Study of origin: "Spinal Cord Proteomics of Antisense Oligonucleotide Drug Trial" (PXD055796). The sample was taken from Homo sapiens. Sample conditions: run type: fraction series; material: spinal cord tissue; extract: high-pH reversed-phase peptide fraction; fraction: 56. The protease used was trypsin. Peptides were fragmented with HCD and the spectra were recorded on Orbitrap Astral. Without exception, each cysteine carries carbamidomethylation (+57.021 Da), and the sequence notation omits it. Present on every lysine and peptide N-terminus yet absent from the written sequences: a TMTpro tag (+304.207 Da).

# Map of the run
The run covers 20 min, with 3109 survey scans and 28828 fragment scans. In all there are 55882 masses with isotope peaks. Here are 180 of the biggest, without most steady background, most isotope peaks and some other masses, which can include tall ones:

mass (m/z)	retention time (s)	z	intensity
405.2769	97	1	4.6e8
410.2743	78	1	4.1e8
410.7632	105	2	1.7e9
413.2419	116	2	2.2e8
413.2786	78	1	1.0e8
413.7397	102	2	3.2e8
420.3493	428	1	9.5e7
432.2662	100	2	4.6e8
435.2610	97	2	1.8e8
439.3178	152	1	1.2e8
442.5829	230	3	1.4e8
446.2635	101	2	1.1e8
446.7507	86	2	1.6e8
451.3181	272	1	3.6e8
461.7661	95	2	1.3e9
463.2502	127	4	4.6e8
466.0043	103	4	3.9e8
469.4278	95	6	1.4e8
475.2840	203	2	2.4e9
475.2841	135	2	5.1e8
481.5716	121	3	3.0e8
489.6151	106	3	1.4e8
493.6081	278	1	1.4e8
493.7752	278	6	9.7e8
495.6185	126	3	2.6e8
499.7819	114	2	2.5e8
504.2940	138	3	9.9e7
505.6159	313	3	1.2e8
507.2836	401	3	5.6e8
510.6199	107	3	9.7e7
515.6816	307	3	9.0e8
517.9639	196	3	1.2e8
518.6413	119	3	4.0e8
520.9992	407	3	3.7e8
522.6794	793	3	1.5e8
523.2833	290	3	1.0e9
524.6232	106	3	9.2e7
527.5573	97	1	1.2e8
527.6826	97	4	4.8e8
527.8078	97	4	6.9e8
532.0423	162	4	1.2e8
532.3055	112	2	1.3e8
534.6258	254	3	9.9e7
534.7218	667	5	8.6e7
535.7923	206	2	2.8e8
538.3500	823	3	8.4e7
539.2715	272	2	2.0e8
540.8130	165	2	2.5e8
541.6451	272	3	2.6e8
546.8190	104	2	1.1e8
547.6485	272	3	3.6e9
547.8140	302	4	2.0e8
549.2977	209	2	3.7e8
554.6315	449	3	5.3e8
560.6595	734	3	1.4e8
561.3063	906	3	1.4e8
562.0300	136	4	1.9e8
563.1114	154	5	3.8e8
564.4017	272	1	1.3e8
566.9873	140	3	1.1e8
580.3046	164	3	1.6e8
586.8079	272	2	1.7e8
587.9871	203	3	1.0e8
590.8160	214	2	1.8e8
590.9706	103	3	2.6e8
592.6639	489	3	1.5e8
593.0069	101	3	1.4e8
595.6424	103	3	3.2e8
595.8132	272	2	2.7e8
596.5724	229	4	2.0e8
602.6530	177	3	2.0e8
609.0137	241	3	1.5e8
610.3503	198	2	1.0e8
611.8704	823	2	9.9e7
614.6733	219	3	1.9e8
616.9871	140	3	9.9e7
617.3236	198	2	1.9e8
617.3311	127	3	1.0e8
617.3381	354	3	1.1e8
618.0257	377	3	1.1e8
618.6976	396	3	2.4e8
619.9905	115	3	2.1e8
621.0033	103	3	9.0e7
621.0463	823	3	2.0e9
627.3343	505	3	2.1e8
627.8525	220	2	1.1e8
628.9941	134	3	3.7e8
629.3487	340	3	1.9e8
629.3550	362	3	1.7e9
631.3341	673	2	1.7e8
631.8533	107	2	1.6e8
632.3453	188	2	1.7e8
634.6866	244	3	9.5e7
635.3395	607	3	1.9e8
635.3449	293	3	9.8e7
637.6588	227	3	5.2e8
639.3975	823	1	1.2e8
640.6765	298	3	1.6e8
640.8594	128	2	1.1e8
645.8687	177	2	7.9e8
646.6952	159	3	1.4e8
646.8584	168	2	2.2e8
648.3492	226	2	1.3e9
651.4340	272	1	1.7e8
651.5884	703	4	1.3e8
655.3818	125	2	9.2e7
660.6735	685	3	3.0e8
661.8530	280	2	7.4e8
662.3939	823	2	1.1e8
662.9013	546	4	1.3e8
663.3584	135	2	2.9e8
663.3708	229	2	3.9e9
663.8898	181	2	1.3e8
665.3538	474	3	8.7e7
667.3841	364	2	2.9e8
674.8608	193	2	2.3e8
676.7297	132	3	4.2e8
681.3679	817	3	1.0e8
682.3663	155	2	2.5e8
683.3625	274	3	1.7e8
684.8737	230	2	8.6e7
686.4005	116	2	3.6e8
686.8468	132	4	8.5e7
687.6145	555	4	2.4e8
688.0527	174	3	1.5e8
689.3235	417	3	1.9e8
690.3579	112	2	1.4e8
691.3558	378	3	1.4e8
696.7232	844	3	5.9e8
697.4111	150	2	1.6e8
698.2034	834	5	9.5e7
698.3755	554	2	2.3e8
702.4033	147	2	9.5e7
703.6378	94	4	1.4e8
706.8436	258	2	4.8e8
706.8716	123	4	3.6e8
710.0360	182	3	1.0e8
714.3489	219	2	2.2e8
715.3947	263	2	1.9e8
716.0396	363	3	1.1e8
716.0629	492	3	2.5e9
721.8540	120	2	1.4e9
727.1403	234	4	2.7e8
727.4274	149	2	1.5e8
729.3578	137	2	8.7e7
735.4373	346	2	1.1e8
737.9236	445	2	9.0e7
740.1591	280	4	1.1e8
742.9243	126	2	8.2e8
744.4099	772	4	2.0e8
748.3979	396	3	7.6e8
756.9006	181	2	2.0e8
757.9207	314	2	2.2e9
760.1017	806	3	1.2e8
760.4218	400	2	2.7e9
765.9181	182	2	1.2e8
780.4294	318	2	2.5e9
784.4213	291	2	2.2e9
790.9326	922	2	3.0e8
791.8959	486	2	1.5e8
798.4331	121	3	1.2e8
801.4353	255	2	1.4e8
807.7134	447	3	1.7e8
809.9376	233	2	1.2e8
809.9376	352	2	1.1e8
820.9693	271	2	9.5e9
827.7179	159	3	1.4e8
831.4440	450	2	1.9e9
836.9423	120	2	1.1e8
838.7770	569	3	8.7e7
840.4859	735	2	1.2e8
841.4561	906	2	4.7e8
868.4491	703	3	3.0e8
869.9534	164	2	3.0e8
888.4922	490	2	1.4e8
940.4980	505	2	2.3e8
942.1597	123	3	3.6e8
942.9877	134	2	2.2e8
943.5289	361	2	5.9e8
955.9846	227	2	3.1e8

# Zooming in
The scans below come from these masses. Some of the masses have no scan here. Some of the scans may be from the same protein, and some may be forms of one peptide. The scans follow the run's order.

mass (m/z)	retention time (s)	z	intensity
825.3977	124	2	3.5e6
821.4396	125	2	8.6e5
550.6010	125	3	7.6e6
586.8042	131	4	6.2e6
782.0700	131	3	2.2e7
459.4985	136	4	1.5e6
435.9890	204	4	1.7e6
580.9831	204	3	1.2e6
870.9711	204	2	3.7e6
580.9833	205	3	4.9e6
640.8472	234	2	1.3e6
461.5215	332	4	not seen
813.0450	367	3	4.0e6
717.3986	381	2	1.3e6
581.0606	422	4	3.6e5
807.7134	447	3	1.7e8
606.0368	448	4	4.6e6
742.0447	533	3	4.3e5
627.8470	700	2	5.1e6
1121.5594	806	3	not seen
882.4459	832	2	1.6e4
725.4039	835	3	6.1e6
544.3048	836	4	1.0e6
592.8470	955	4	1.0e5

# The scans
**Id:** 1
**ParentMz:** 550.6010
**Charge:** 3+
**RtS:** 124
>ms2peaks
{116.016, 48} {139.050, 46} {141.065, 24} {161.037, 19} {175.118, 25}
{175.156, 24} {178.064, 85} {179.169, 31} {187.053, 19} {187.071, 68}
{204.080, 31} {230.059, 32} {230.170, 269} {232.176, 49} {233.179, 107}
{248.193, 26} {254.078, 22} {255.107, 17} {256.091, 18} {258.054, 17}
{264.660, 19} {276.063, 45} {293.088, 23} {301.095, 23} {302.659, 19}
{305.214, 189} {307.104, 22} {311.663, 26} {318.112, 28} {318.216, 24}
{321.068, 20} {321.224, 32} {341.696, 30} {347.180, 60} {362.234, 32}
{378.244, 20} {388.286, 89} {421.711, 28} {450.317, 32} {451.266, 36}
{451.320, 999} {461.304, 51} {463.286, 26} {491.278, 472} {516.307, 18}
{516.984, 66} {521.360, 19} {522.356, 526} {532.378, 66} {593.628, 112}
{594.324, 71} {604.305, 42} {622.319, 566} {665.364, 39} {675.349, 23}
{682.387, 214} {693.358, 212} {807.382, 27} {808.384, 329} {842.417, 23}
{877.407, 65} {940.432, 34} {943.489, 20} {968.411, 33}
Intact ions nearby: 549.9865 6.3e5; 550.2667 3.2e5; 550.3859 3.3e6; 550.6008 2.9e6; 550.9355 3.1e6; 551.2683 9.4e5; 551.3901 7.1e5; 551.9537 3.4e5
Proposed peptides: {"GEMADCCAK": "99%"}
Annotation: 451.320 [y1] | 622.319 [b3] | 522.356 [y2] | 491.278 [b2] | 808.384 [b5] | 682.387 [y3] | 693.358 [b4] | 305.214 [intact tag] | 594.324 [a3] | 187.071 [AD internal] | 276.063 [DC internal] | 604.305 [b3-H2O] | 665.364 [y3-NH3] | 968.411 [b6] | 362.234 [b1] | 341.696 [y3^2] | 318.112 [MAD internal] | 421.711 [y4^2] | 463.286 [a2] | 675.349 [b4-H2O] | 842.417 [y4] | 321.068 [CC internal]

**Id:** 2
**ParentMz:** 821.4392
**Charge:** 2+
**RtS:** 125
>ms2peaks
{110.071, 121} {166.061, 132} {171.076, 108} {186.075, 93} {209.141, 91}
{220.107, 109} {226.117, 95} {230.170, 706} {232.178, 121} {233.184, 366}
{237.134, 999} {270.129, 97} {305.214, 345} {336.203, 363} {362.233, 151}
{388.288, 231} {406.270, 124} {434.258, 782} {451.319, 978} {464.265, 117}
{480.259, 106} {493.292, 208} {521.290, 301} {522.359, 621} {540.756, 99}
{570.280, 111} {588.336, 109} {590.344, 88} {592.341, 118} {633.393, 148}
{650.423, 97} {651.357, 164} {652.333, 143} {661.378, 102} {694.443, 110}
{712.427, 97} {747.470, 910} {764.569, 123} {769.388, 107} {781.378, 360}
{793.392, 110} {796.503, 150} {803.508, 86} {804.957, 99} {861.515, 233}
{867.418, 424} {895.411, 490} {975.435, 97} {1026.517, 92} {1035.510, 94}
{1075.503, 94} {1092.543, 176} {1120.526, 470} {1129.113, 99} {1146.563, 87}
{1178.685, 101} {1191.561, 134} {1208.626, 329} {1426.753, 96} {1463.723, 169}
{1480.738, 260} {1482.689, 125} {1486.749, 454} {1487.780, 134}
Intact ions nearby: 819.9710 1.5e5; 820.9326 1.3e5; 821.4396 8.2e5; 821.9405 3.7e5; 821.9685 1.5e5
Proposed peptides: {"ESMENPQAK": "99%"}
Annotation: 451.319 [y1] | 747.470 [y4] | 434.258 [b1] | 522.359 [y2] | 895.411 [b5] | 1120.526 [b7] | 867.418 [a5] | 781.378 [b4] | 305.214 [intact tag] | 1208.626 [y8] | 521.290 [b2] | 861.515 [y5] | 493.292 [a2] | 633.393 [y3-NH3] | 652.333 [b3] | 1191.561 [b8] | 406.270 [a1] | 650.423 [y3] | 975.435 [b6-NH3] | 226.117 [PQ internal]

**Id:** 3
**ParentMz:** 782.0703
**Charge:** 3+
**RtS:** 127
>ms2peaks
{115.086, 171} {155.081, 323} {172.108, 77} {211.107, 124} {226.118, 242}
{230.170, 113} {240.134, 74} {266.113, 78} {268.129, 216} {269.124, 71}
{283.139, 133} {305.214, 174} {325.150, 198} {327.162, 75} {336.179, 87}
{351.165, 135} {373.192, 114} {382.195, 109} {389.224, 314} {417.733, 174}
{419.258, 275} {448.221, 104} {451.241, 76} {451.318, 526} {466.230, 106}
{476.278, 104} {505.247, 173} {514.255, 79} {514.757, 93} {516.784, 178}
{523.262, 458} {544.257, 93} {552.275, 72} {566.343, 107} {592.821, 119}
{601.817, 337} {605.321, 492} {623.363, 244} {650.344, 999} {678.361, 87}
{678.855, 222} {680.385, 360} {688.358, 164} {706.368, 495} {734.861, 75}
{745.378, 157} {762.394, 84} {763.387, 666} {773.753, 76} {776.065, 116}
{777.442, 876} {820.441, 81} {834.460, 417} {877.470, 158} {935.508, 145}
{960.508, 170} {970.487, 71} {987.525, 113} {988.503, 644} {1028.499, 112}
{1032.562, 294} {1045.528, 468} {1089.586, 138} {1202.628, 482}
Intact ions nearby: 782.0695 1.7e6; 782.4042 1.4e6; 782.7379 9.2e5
Proposed peptides: {"NGETGPQGPP(ox)GPTGPGGDK": "90%"}
Annotation: 650.344 [y11^2] | 777.442 [y5] | 763.387 [b5] | 988.503 [b7] | 451.318 [y1] | 706.368 [b4] | 605.321 [b3] | 1202.628 [y10] | 1045.528 [b8] | 834.460 [y6] | 680.385 [y4] | 601.817 [y10^2] | 155.081 [GP internal] | 389.224 [y5^2] | 1032.562 [y8] | 419.258 [b1] | 623.363 [y3] | 226.118 [PQ internal] | 678.855 [y12^2] | 268.129 [GPP(ox) internal] | 325.150 [GPP(ox)G internal] | 516.784 [y8^2] | 305.214 [intact tag] | 417.733 [y6^2] | 960.508 [a7] | 688.358 [b4-H2O] | 745.378 [b5-H2O] | 935.508 [y7] | 1089.586 [y9] | 283.139 [GPQ internal] | 211.107 [PP(ox) internal] | 592.821 [y10-H2O^2] | 776.065 [prec-H2O^3] | 1028.499 [b8-NH3] | 566.343 [y2] | 466.230 [PP(ox)GPT internal] | 476.278 [b2] | 269.124 [GPGG internal] | 970.487 [b7-H2O]

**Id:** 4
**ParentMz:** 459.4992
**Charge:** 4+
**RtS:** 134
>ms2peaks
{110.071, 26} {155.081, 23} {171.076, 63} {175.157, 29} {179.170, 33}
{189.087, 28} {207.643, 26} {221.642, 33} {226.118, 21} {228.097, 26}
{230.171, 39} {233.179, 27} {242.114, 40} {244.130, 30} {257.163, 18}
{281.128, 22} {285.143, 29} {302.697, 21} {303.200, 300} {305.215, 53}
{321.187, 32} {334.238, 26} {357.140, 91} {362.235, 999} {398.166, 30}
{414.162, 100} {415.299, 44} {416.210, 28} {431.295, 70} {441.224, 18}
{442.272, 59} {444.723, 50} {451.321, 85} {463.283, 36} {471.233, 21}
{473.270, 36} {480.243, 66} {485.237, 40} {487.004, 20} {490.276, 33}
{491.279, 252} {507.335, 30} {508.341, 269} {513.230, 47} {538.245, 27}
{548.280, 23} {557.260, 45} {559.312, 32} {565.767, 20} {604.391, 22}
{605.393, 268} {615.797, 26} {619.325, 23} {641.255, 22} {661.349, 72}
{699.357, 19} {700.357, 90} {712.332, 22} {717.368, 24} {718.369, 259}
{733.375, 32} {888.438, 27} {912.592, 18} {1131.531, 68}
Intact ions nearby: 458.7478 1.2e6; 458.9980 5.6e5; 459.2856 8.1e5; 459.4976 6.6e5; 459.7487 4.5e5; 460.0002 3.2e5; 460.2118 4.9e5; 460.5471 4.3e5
Proposed peptides: {"GEP(ox)GGP(ox)GADGVPGK": "75%", "something unlisted": "25%"}
Annotation: 362.235 [b1] | 303.200 [y3^2] | 508.341 [y2] | 605.393 [y3] | 718.369 [b5] | 491.279 [b2] | 414.162 [P(ox)GADG internal] | 357.140 [EP(ox)GG internal] | 700.357 [b5-H2O] | 451.321 [y1] | 661.349 [b4] | 1131.531 [b10] | 171.076 [P(ox)G internal] | 305.215 [intact tag] | 513.230 [P(ox)GADGV internal] | 242.114 [P(ox)GA internal] | 473.270 [b2-H2O] | 463.283 [a2] | 559.312 [y9^2] | 398.166 [P(ox)GGP(ox)G internal] | 888.438 [b7] | 334.238 [a1] | 228.097 [P(ox)GG internal] | 155.081 [PG internal]

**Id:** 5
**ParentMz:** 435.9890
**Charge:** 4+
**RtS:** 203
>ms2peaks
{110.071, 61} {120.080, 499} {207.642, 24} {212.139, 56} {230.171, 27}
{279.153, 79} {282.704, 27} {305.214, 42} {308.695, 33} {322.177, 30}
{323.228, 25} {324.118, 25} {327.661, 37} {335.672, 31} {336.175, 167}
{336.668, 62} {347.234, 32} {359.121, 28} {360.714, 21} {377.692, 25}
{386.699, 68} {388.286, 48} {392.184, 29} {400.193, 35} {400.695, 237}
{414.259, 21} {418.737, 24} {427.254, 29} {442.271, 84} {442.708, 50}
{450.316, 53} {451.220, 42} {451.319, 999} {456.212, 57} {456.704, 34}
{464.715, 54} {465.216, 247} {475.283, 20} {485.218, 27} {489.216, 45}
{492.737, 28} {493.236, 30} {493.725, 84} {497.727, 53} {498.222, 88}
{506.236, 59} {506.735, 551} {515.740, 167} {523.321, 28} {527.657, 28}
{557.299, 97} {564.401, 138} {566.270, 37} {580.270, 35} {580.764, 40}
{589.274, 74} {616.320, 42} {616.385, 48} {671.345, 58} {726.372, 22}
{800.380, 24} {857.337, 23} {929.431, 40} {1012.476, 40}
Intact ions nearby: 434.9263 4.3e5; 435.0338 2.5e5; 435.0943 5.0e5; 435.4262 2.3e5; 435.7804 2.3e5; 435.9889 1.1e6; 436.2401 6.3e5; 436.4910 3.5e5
Proposed peptides: {"HDNEETFLK": "99%"}
Annotation: 451.319 [y1] | 506.735 [b6-H2O^2] | 120.080 [immonium F] | 465.216 [b5^2] | 400.695 [b4^2] | 336.175 [b3^2] | 515.740 [b6^2] | 564.401 [y2] | 557.299 [b2] | 442.271 [b1] | 279.153 [b2^2] | 589.274 [b7^2] | 110.071 [immonium H] | 671.345 [b3] | 456.212 [b5-H2O^2] | 305.214 [intact tag] | 580.764 [b7-NH3^2] | 929.431 [b5] | 327.661 [b3-NH3^2] | 580.270 [b7-H2O^2] | 456.704 [b5-NH3^2] | 392.184 [b4-NH3^2] | 359.121 [DNE internal] | 282.704 [y2^2] | 800.380 [b4]

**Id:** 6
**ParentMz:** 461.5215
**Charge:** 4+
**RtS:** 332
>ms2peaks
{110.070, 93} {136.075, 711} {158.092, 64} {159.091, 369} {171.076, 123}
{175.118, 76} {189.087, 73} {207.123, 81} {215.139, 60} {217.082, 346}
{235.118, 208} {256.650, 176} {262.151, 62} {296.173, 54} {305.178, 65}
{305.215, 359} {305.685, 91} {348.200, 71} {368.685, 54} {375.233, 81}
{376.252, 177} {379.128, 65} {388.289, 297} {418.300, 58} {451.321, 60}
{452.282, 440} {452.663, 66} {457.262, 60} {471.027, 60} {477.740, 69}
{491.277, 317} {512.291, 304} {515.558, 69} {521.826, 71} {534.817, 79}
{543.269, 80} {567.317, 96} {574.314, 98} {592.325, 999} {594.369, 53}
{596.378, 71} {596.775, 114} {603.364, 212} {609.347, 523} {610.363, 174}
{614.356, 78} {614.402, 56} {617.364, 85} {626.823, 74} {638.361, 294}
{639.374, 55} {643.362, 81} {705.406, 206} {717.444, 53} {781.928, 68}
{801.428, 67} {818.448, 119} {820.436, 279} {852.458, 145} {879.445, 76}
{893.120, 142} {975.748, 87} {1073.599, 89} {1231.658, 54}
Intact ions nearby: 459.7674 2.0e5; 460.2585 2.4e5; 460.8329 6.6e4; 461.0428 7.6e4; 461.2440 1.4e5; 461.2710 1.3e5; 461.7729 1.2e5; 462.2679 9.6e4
Proposed peptides: {"FWYKPHLSR as its M+1 isotope": "99%"}
Annotation: 592.325 [y5-NH3] | 136.075 [immonium Y] | 609.347 [y5] | 452.282 [b1] | 159.091 [immonium W] | 305.215 [intact tag] | 512.291 [y4] | 638.361 [b2] | 235.118 [PH internal] | 256.650 [y4^2] | 610.363 [a2] | 110.070 [immonium H] | 617.364 [b4^2] | 375.233 [y3] | 207.123 [PH-CO internal] | 175.118 [y1] | 348.200 [PHL internal] | 801.428 [b3] | 305.178 [y5^2] | 158.092 [y1-NH3] | 262.151 [y2] | 296.173 [y5-H2O^2]

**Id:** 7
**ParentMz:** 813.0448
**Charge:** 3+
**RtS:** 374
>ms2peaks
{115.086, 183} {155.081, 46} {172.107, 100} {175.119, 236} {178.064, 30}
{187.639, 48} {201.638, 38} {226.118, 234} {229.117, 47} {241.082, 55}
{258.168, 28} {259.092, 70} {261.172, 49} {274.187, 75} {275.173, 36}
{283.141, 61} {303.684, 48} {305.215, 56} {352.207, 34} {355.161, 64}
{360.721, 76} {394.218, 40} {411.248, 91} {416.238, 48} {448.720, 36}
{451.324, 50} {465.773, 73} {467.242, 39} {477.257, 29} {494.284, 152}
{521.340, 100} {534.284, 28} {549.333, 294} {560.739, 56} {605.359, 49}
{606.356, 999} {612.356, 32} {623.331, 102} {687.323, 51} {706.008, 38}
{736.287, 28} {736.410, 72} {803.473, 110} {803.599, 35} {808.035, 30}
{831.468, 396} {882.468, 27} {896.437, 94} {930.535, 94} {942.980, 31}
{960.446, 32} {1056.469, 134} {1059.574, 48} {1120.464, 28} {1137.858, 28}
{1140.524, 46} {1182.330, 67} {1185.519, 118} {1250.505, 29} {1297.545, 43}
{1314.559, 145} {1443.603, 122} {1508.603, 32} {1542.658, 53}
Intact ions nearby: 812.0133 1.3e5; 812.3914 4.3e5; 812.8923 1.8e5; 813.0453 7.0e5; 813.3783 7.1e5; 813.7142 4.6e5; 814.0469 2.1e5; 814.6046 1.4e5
Proposed peptides: {"PFGPQVEEECCLEM(ox)HVR": "99%"}
Annotation: 606.356 [b3] | 831.468 [b5] | 549.333 [b2] | 175.119 [y1] | 226.118 [PQ internal] | 494.284 [y4-CH4SO] | 1314.559 [y10-CH4SO] | 1056.469 [y8-CH4SO] | 1443.603 [y11-CH4SO] | 1185.519 [y9-CH4SO] | 803.473 [a5] | 521.340 [a2] | 896.437 [y7-CH4SO] | 930.535 [b6] | 411.248 [y3] | 274.187 [y2] | 736.410 [y6-CH4SO] | 259.092 [EE internal] | 283.141 [GPQ internal] | 560.739 [y8^2] | 305.215 [intact tag] | 241.082 [EE-H2O internal] | 1542.658 [y12-CH4SO] | 687.323 [y5] | 1059.574 [b7] | 229.117 [VE internal] | 155.081 [GP internal] | 394.218 [y3-NH3] | 960.446 [y7] | 1120.464 [y8]

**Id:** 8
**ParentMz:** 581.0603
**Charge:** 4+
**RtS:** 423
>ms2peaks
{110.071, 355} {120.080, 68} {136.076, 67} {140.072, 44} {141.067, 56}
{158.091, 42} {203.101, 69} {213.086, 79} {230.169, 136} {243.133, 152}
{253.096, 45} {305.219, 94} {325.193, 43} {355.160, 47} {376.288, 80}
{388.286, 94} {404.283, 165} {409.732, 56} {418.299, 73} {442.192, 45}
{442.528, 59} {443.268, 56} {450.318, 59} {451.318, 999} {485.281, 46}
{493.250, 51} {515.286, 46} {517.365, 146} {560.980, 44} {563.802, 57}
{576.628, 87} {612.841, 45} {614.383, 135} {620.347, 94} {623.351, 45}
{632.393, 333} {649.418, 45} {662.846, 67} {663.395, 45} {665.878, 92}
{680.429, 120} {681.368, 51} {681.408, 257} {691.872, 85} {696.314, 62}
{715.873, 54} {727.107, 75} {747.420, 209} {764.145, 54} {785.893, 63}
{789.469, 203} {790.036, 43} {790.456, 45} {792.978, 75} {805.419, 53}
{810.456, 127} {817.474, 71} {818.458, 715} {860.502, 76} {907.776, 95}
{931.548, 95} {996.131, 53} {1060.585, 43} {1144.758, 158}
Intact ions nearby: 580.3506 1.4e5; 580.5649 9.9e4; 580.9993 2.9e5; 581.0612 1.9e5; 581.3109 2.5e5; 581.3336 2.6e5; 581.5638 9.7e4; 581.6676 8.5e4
Proposed peptides: {"ILEEAHELSEDHYK": "99%"}
Annotation: 451.318 [y1] | 110.071 [immonium H] | 789.469 [b4] | 614.383 [y2] | 620.347 [b8^2] | 860.502 [b5] | 418.299 [b1] | 136.076 [immonium Y] | 662.846 [y8^2] | 785.893 [b11^2] | 563.802 [b7^2]

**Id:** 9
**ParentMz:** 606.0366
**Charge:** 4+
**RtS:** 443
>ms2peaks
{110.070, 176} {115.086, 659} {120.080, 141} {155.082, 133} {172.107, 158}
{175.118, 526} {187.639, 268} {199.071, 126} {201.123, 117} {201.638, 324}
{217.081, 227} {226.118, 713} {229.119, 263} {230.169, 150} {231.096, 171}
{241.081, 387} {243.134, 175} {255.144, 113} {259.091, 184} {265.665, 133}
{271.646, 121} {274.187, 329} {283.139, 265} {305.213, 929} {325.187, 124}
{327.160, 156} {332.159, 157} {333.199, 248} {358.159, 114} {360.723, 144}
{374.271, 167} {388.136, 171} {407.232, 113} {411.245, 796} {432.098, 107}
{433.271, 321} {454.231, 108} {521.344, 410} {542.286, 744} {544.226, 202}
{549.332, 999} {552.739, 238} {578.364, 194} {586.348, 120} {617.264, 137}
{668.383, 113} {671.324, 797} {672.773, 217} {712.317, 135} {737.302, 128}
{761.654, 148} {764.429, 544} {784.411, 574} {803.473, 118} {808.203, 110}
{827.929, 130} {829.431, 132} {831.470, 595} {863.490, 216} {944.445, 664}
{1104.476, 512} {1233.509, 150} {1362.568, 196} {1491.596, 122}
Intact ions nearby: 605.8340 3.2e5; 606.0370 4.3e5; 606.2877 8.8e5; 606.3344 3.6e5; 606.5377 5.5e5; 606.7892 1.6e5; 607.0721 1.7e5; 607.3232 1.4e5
Compared with scan 7, the neutral mass is about 16.00 Da lighter. The peaks in common include that scan's b2, b5, y1, y2 and y3. Moved by the same mass, divided by the ion's charge: scan 7's y5 to 671.324, y7 to 944.445, y8 to 1104.476, y8^2 to 552.739.
Proposed peptides: {"PFGPQVEEECCLEMHVR": "99%"}
Annotation: 549.332 [b2] | 305.213 [intact tag] | 671.324 [y5] | 411.245 [y3] | 542.286 [y4] | 226.118 [PQ internal] | 944.445 [y7] | 831.470 [b5] | 784.411 [y6] | 175.118 [y1] | 1104.476 [y8] | 521.344 [a2] | 241.081 [EE-H2O internal] | 274.187 [y2] | 283.139 [GPQ internal] | 229.119 [VE internal] | 552.739 [y8^2] | 672.773 [y10-H2O^2] | 544.226 [y8-NH3^2] | 1362.568 [y10] | 578.364 [a3] | 259.091 [EE internal] | 110.070 [immonium H] | 243.134 [LE internal] | 231.096 [EE-CO internal] | 388.136 [EEE internal] | 374.271 [a1] | 327.160 [y5-H2O^2] | 1233.509 [y9] | 120.080 [immonium F] | 617.264 [y9^2] | 712.317 [PQVEEE internal] | 155.082 [GP internal] | 737.302 [y11-H2O^2] | 325.187 [PQV internal] | 1491.596 [y11] | 271.646 [y4^2] | 803.473 [a5] | 201.123 [VE-CO internal] | 358.159 [VEE internal] | 454.231 [PQVE internal]

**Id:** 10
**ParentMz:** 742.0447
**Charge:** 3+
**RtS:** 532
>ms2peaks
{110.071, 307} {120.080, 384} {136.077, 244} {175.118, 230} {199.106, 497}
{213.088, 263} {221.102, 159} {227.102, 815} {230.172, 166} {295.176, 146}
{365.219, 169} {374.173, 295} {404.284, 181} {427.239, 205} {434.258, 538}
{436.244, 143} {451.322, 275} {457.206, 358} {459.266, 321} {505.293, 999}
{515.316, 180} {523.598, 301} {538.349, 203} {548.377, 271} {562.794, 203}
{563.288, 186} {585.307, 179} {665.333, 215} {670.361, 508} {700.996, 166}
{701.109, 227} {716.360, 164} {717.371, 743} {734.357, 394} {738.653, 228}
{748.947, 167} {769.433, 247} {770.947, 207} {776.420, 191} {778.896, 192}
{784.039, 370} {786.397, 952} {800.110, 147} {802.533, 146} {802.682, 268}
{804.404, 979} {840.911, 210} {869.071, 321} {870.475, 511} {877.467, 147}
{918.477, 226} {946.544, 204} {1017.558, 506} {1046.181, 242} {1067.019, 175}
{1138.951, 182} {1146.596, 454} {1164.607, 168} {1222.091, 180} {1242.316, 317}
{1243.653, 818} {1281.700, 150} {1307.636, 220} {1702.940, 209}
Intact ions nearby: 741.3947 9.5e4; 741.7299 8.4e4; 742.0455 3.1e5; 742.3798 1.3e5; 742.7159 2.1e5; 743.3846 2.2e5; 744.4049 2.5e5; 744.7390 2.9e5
Proposed peptides: {"EAPDSLPEFTVQM(ox)GNLR": "99%"}
Annotation: 505.293 [b2] | 804.404 [b5] | 786.397 [b5-H2O] | 717.371 [b4] | 434.258 [b1] | 870.475 [y8-CH4SO] | 670.361 [y6-CH4SO] | 734.357 [y6] | 120.080 [immonium F] | 459.266 [y4] | 374.173 [PEF internal] | 769.433 [y7-CH4SO] | 175.118 [y1] | 1307.636 [y11]

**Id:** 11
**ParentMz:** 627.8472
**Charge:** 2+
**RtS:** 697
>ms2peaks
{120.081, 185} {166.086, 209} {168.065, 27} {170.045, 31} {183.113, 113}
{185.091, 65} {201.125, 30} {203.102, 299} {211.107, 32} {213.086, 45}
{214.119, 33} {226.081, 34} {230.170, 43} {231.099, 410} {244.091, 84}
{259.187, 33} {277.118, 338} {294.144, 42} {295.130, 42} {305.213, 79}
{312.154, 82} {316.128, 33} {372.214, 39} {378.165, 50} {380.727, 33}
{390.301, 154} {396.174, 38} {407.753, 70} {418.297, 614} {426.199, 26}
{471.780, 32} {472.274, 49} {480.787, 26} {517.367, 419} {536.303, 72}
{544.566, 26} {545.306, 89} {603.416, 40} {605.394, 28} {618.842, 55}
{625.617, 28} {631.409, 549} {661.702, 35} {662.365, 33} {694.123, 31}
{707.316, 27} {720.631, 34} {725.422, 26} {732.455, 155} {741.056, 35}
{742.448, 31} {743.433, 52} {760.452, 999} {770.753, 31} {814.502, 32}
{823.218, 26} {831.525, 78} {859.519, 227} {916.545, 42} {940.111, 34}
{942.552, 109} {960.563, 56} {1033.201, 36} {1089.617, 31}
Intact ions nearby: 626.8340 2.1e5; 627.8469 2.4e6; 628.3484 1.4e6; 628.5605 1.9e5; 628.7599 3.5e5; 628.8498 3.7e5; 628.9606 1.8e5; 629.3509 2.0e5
Proposed peptides: {"LVNEVTEF": "99%"}
Annotation: 760.452 [b4] | 418.297 [b1] | 631.409 [b3] | 517.367 [b2] | 231.099 [TE internal] | 277.118 [y2-H2O] | 203.102 [TE-CO internal] | 859.519 [b5] | 166.086 [y1] | 120.081 [immonium F] | 732.455 [a4] | 390.301 [a1] | 183.113 [VT-H2O internal] | 942.552 [b6-H2O] | 244.091 [NE internal] | 305.213 [intact tag] | 831.525 [a5] | 960.563 [b6] | 618.842 [prec-H2O^2] | 743.433 [b4-NH3] | 378.165 [y3-H2O] | 213.086 [TE-H2O internal] | 295.130 [y2] | 603.416 [a3] | 396.174 [y3] | 226.081 [NE-H2O internal] | 214.119 [VN internal] | 1089.617 [b7] | 742.448 [b4-H2O] | 201.125 [VT internal]

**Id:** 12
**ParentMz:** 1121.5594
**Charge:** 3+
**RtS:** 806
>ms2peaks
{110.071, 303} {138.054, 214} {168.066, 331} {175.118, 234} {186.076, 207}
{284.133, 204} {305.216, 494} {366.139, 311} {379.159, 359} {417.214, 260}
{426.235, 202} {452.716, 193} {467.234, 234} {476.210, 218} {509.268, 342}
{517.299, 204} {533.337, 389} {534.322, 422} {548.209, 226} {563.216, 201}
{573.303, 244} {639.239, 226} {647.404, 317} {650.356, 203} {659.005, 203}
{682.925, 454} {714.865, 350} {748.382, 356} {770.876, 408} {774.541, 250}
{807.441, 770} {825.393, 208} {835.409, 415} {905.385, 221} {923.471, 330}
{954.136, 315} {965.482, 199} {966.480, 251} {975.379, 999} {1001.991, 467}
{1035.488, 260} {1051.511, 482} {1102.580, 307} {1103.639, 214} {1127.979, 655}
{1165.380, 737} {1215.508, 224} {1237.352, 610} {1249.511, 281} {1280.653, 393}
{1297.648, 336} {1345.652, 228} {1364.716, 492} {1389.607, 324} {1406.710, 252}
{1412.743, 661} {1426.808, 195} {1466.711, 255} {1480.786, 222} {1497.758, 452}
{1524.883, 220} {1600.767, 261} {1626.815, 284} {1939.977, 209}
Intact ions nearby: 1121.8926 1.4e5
Proposed peptides: unknown

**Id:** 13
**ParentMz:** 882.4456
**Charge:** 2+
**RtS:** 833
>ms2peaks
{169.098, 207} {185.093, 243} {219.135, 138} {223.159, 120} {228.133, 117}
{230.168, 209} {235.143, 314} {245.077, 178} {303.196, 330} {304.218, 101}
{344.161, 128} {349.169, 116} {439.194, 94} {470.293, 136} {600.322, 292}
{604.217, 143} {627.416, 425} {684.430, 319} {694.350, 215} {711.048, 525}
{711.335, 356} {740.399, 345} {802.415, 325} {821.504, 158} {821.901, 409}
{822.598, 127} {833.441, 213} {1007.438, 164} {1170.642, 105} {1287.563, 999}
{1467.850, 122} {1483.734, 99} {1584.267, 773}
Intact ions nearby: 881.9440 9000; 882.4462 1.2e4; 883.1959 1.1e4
Proposed peptides: no peptide assigned

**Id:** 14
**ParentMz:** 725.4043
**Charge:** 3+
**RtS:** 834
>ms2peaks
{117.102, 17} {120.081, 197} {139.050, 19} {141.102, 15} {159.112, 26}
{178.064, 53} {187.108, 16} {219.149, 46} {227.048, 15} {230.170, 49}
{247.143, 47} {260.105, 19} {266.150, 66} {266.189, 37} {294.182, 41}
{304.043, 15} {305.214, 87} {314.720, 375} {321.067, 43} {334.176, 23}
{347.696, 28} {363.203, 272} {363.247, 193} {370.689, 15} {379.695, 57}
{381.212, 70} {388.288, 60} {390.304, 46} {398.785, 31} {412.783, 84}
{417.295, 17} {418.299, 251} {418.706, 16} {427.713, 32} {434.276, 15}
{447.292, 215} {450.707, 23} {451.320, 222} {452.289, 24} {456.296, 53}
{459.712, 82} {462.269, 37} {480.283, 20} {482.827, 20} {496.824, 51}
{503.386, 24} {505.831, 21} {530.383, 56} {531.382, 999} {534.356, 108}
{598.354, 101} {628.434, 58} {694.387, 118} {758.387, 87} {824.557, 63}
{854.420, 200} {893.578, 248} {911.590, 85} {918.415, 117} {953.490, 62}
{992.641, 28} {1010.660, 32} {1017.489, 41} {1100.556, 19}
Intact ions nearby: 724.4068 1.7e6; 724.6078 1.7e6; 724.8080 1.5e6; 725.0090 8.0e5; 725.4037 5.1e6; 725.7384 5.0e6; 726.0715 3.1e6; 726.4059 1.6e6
Proposed peptides: {"ILPPVSVFVCCM(ox)K": "99%"}
Annotation: 531.382 [b2] | 418.299 [b1] | 893.578 [b6-H2O] | 451.320 [y1] | 854.420 [y4-CH4SO] | 120.081 [immonium F] | 694.387 [y3-CH4SO] | 918.415 [y4] | 534.356 [y2-CH4SO] | 598.354 [y2] | 758.387 [y3] | 305.214 [intact tag] | 911.590 [b6] | 459.712 [y4^2] | 381.212 [PPVS internal] | 824.557 [b5] | 953.490 [y5-CH4SO] | 628.434 [b3] | 379.695 [y3^2] | 247.143 [VF internal] | 219.149 [VF-CO internal] | 390.304 [a1] | 321.067 [CC internal] | 294.182 [PPV internal] | 1017.489 [y5] | 1010.660 [b7] | 427.713 [y4-CH4SO^2] | 992.641 [b7-H2O] | 347.696 [y3-CH4SO^2] | 159.112 [VS-CO internal] | 503.386 [a2] | 334.176 [SVF internal] | 480.283 [PPVSV internal] | 1100.556 [y6-CH4SO] | 260.105 [VC internal] | 187.108 [VS internal]

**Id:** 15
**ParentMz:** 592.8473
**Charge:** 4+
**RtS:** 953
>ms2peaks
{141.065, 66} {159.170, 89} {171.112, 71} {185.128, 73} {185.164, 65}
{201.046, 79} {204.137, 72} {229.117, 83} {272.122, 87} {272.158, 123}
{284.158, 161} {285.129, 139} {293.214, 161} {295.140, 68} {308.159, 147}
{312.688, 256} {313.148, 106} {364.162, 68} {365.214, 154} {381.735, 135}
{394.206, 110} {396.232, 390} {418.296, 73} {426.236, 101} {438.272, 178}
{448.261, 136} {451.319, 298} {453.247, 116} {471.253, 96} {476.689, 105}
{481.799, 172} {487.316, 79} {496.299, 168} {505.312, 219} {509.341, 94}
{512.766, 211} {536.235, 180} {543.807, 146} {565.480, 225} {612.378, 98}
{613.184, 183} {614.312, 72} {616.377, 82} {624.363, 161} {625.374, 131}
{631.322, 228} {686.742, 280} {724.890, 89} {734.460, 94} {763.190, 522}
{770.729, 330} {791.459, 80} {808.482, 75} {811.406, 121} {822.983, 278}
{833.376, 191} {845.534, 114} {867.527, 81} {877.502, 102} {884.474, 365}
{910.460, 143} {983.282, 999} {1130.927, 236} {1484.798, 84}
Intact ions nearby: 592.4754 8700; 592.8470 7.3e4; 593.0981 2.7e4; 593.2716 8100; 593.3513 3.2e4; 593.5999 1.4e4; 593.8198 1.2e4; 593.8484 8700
Proposed peptides: {"TAFLASLVSALQAPDGAK": "60%", "something unlisted": "40%"}
Annotation: 396.232 [y5^2] | 451.319 [y1] | 624.363 [b3] | 543.807 [y8-NH3^2] | 877.502 [b6-H2O] | 791.459 [y5] | 808.482 [b5]

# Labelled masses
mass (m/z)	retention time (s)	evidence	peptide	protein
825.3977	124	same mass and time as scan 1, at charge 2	GEMADCCAK	ALB
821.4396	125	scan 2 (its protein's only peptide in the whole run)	ESMENPQAK	CAMSAP2 (rests on one peptide)
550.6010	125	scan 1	GEMADCCAK	ALB
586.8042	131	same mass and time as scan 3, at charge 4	NGETGPQGPP(ox)GPTGPGGDK	COL3A1
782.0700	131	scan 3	NGETGPQGPP(ox)GPTGPGGDK	COL3A1
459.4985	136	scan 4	GEP(ox)GGP(ox)GADGVPGK (uncertain)	COL3A1, if the peptide is right
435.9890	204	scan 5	HDNEETFLK	ALB
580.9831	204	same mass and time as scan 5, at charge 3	HDNEETFLK	ALB
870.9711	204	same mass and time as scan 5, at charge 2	HDNEETFLK	ALB
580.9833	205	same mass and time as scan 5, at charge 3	HDNEETFLK	ALB
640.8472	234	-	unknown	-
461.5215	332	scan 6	FWYKPHLSR as its M+1 isotope	TNS2
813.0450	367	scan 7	PFGPQVEEECCLEM(ox)HVR	PADI2
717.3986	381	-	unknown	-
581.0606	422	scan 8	ILEEAHELSEDHYK	SOS1
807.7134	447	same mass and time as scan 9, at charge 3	PFGPQVEEECCLEMHVR	PADI2
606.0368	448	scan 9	PFGPQVEEECCLEMHVR	PADI2
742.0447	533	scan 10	EAPDSLPEFTVQM(ox)GNLR	PLXNB1
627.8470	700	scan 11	LVNEVTEF	ALB
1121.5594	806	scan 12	unknown	-
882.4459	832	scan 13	unknown	-
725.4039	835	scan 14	ILPPVSVFVCCM(ox)K	PADI2
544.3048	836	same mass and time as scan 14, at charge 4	ILPPVSVFVCCM(ox)K	PADI2
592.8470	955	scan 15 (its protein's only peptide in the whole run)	TAFLASLVSALQAPDGAK (uncertain)	TEP1, if the peptide is right (rests on one peptide)

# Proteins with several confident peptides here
- Scans 1, 5 and 11: 3 peptides of Albumin (ALB, P02768). These scans cover residues 66-73, 109-117 and 152-160 of its 609 residues.
- Scans 7, 9 and 14: 2 peptides of Protein-arginine deiminase type-2 (PADI2, Q9Y2J8). These scans cover residues 303-315 and 603-619 of its 665 residues.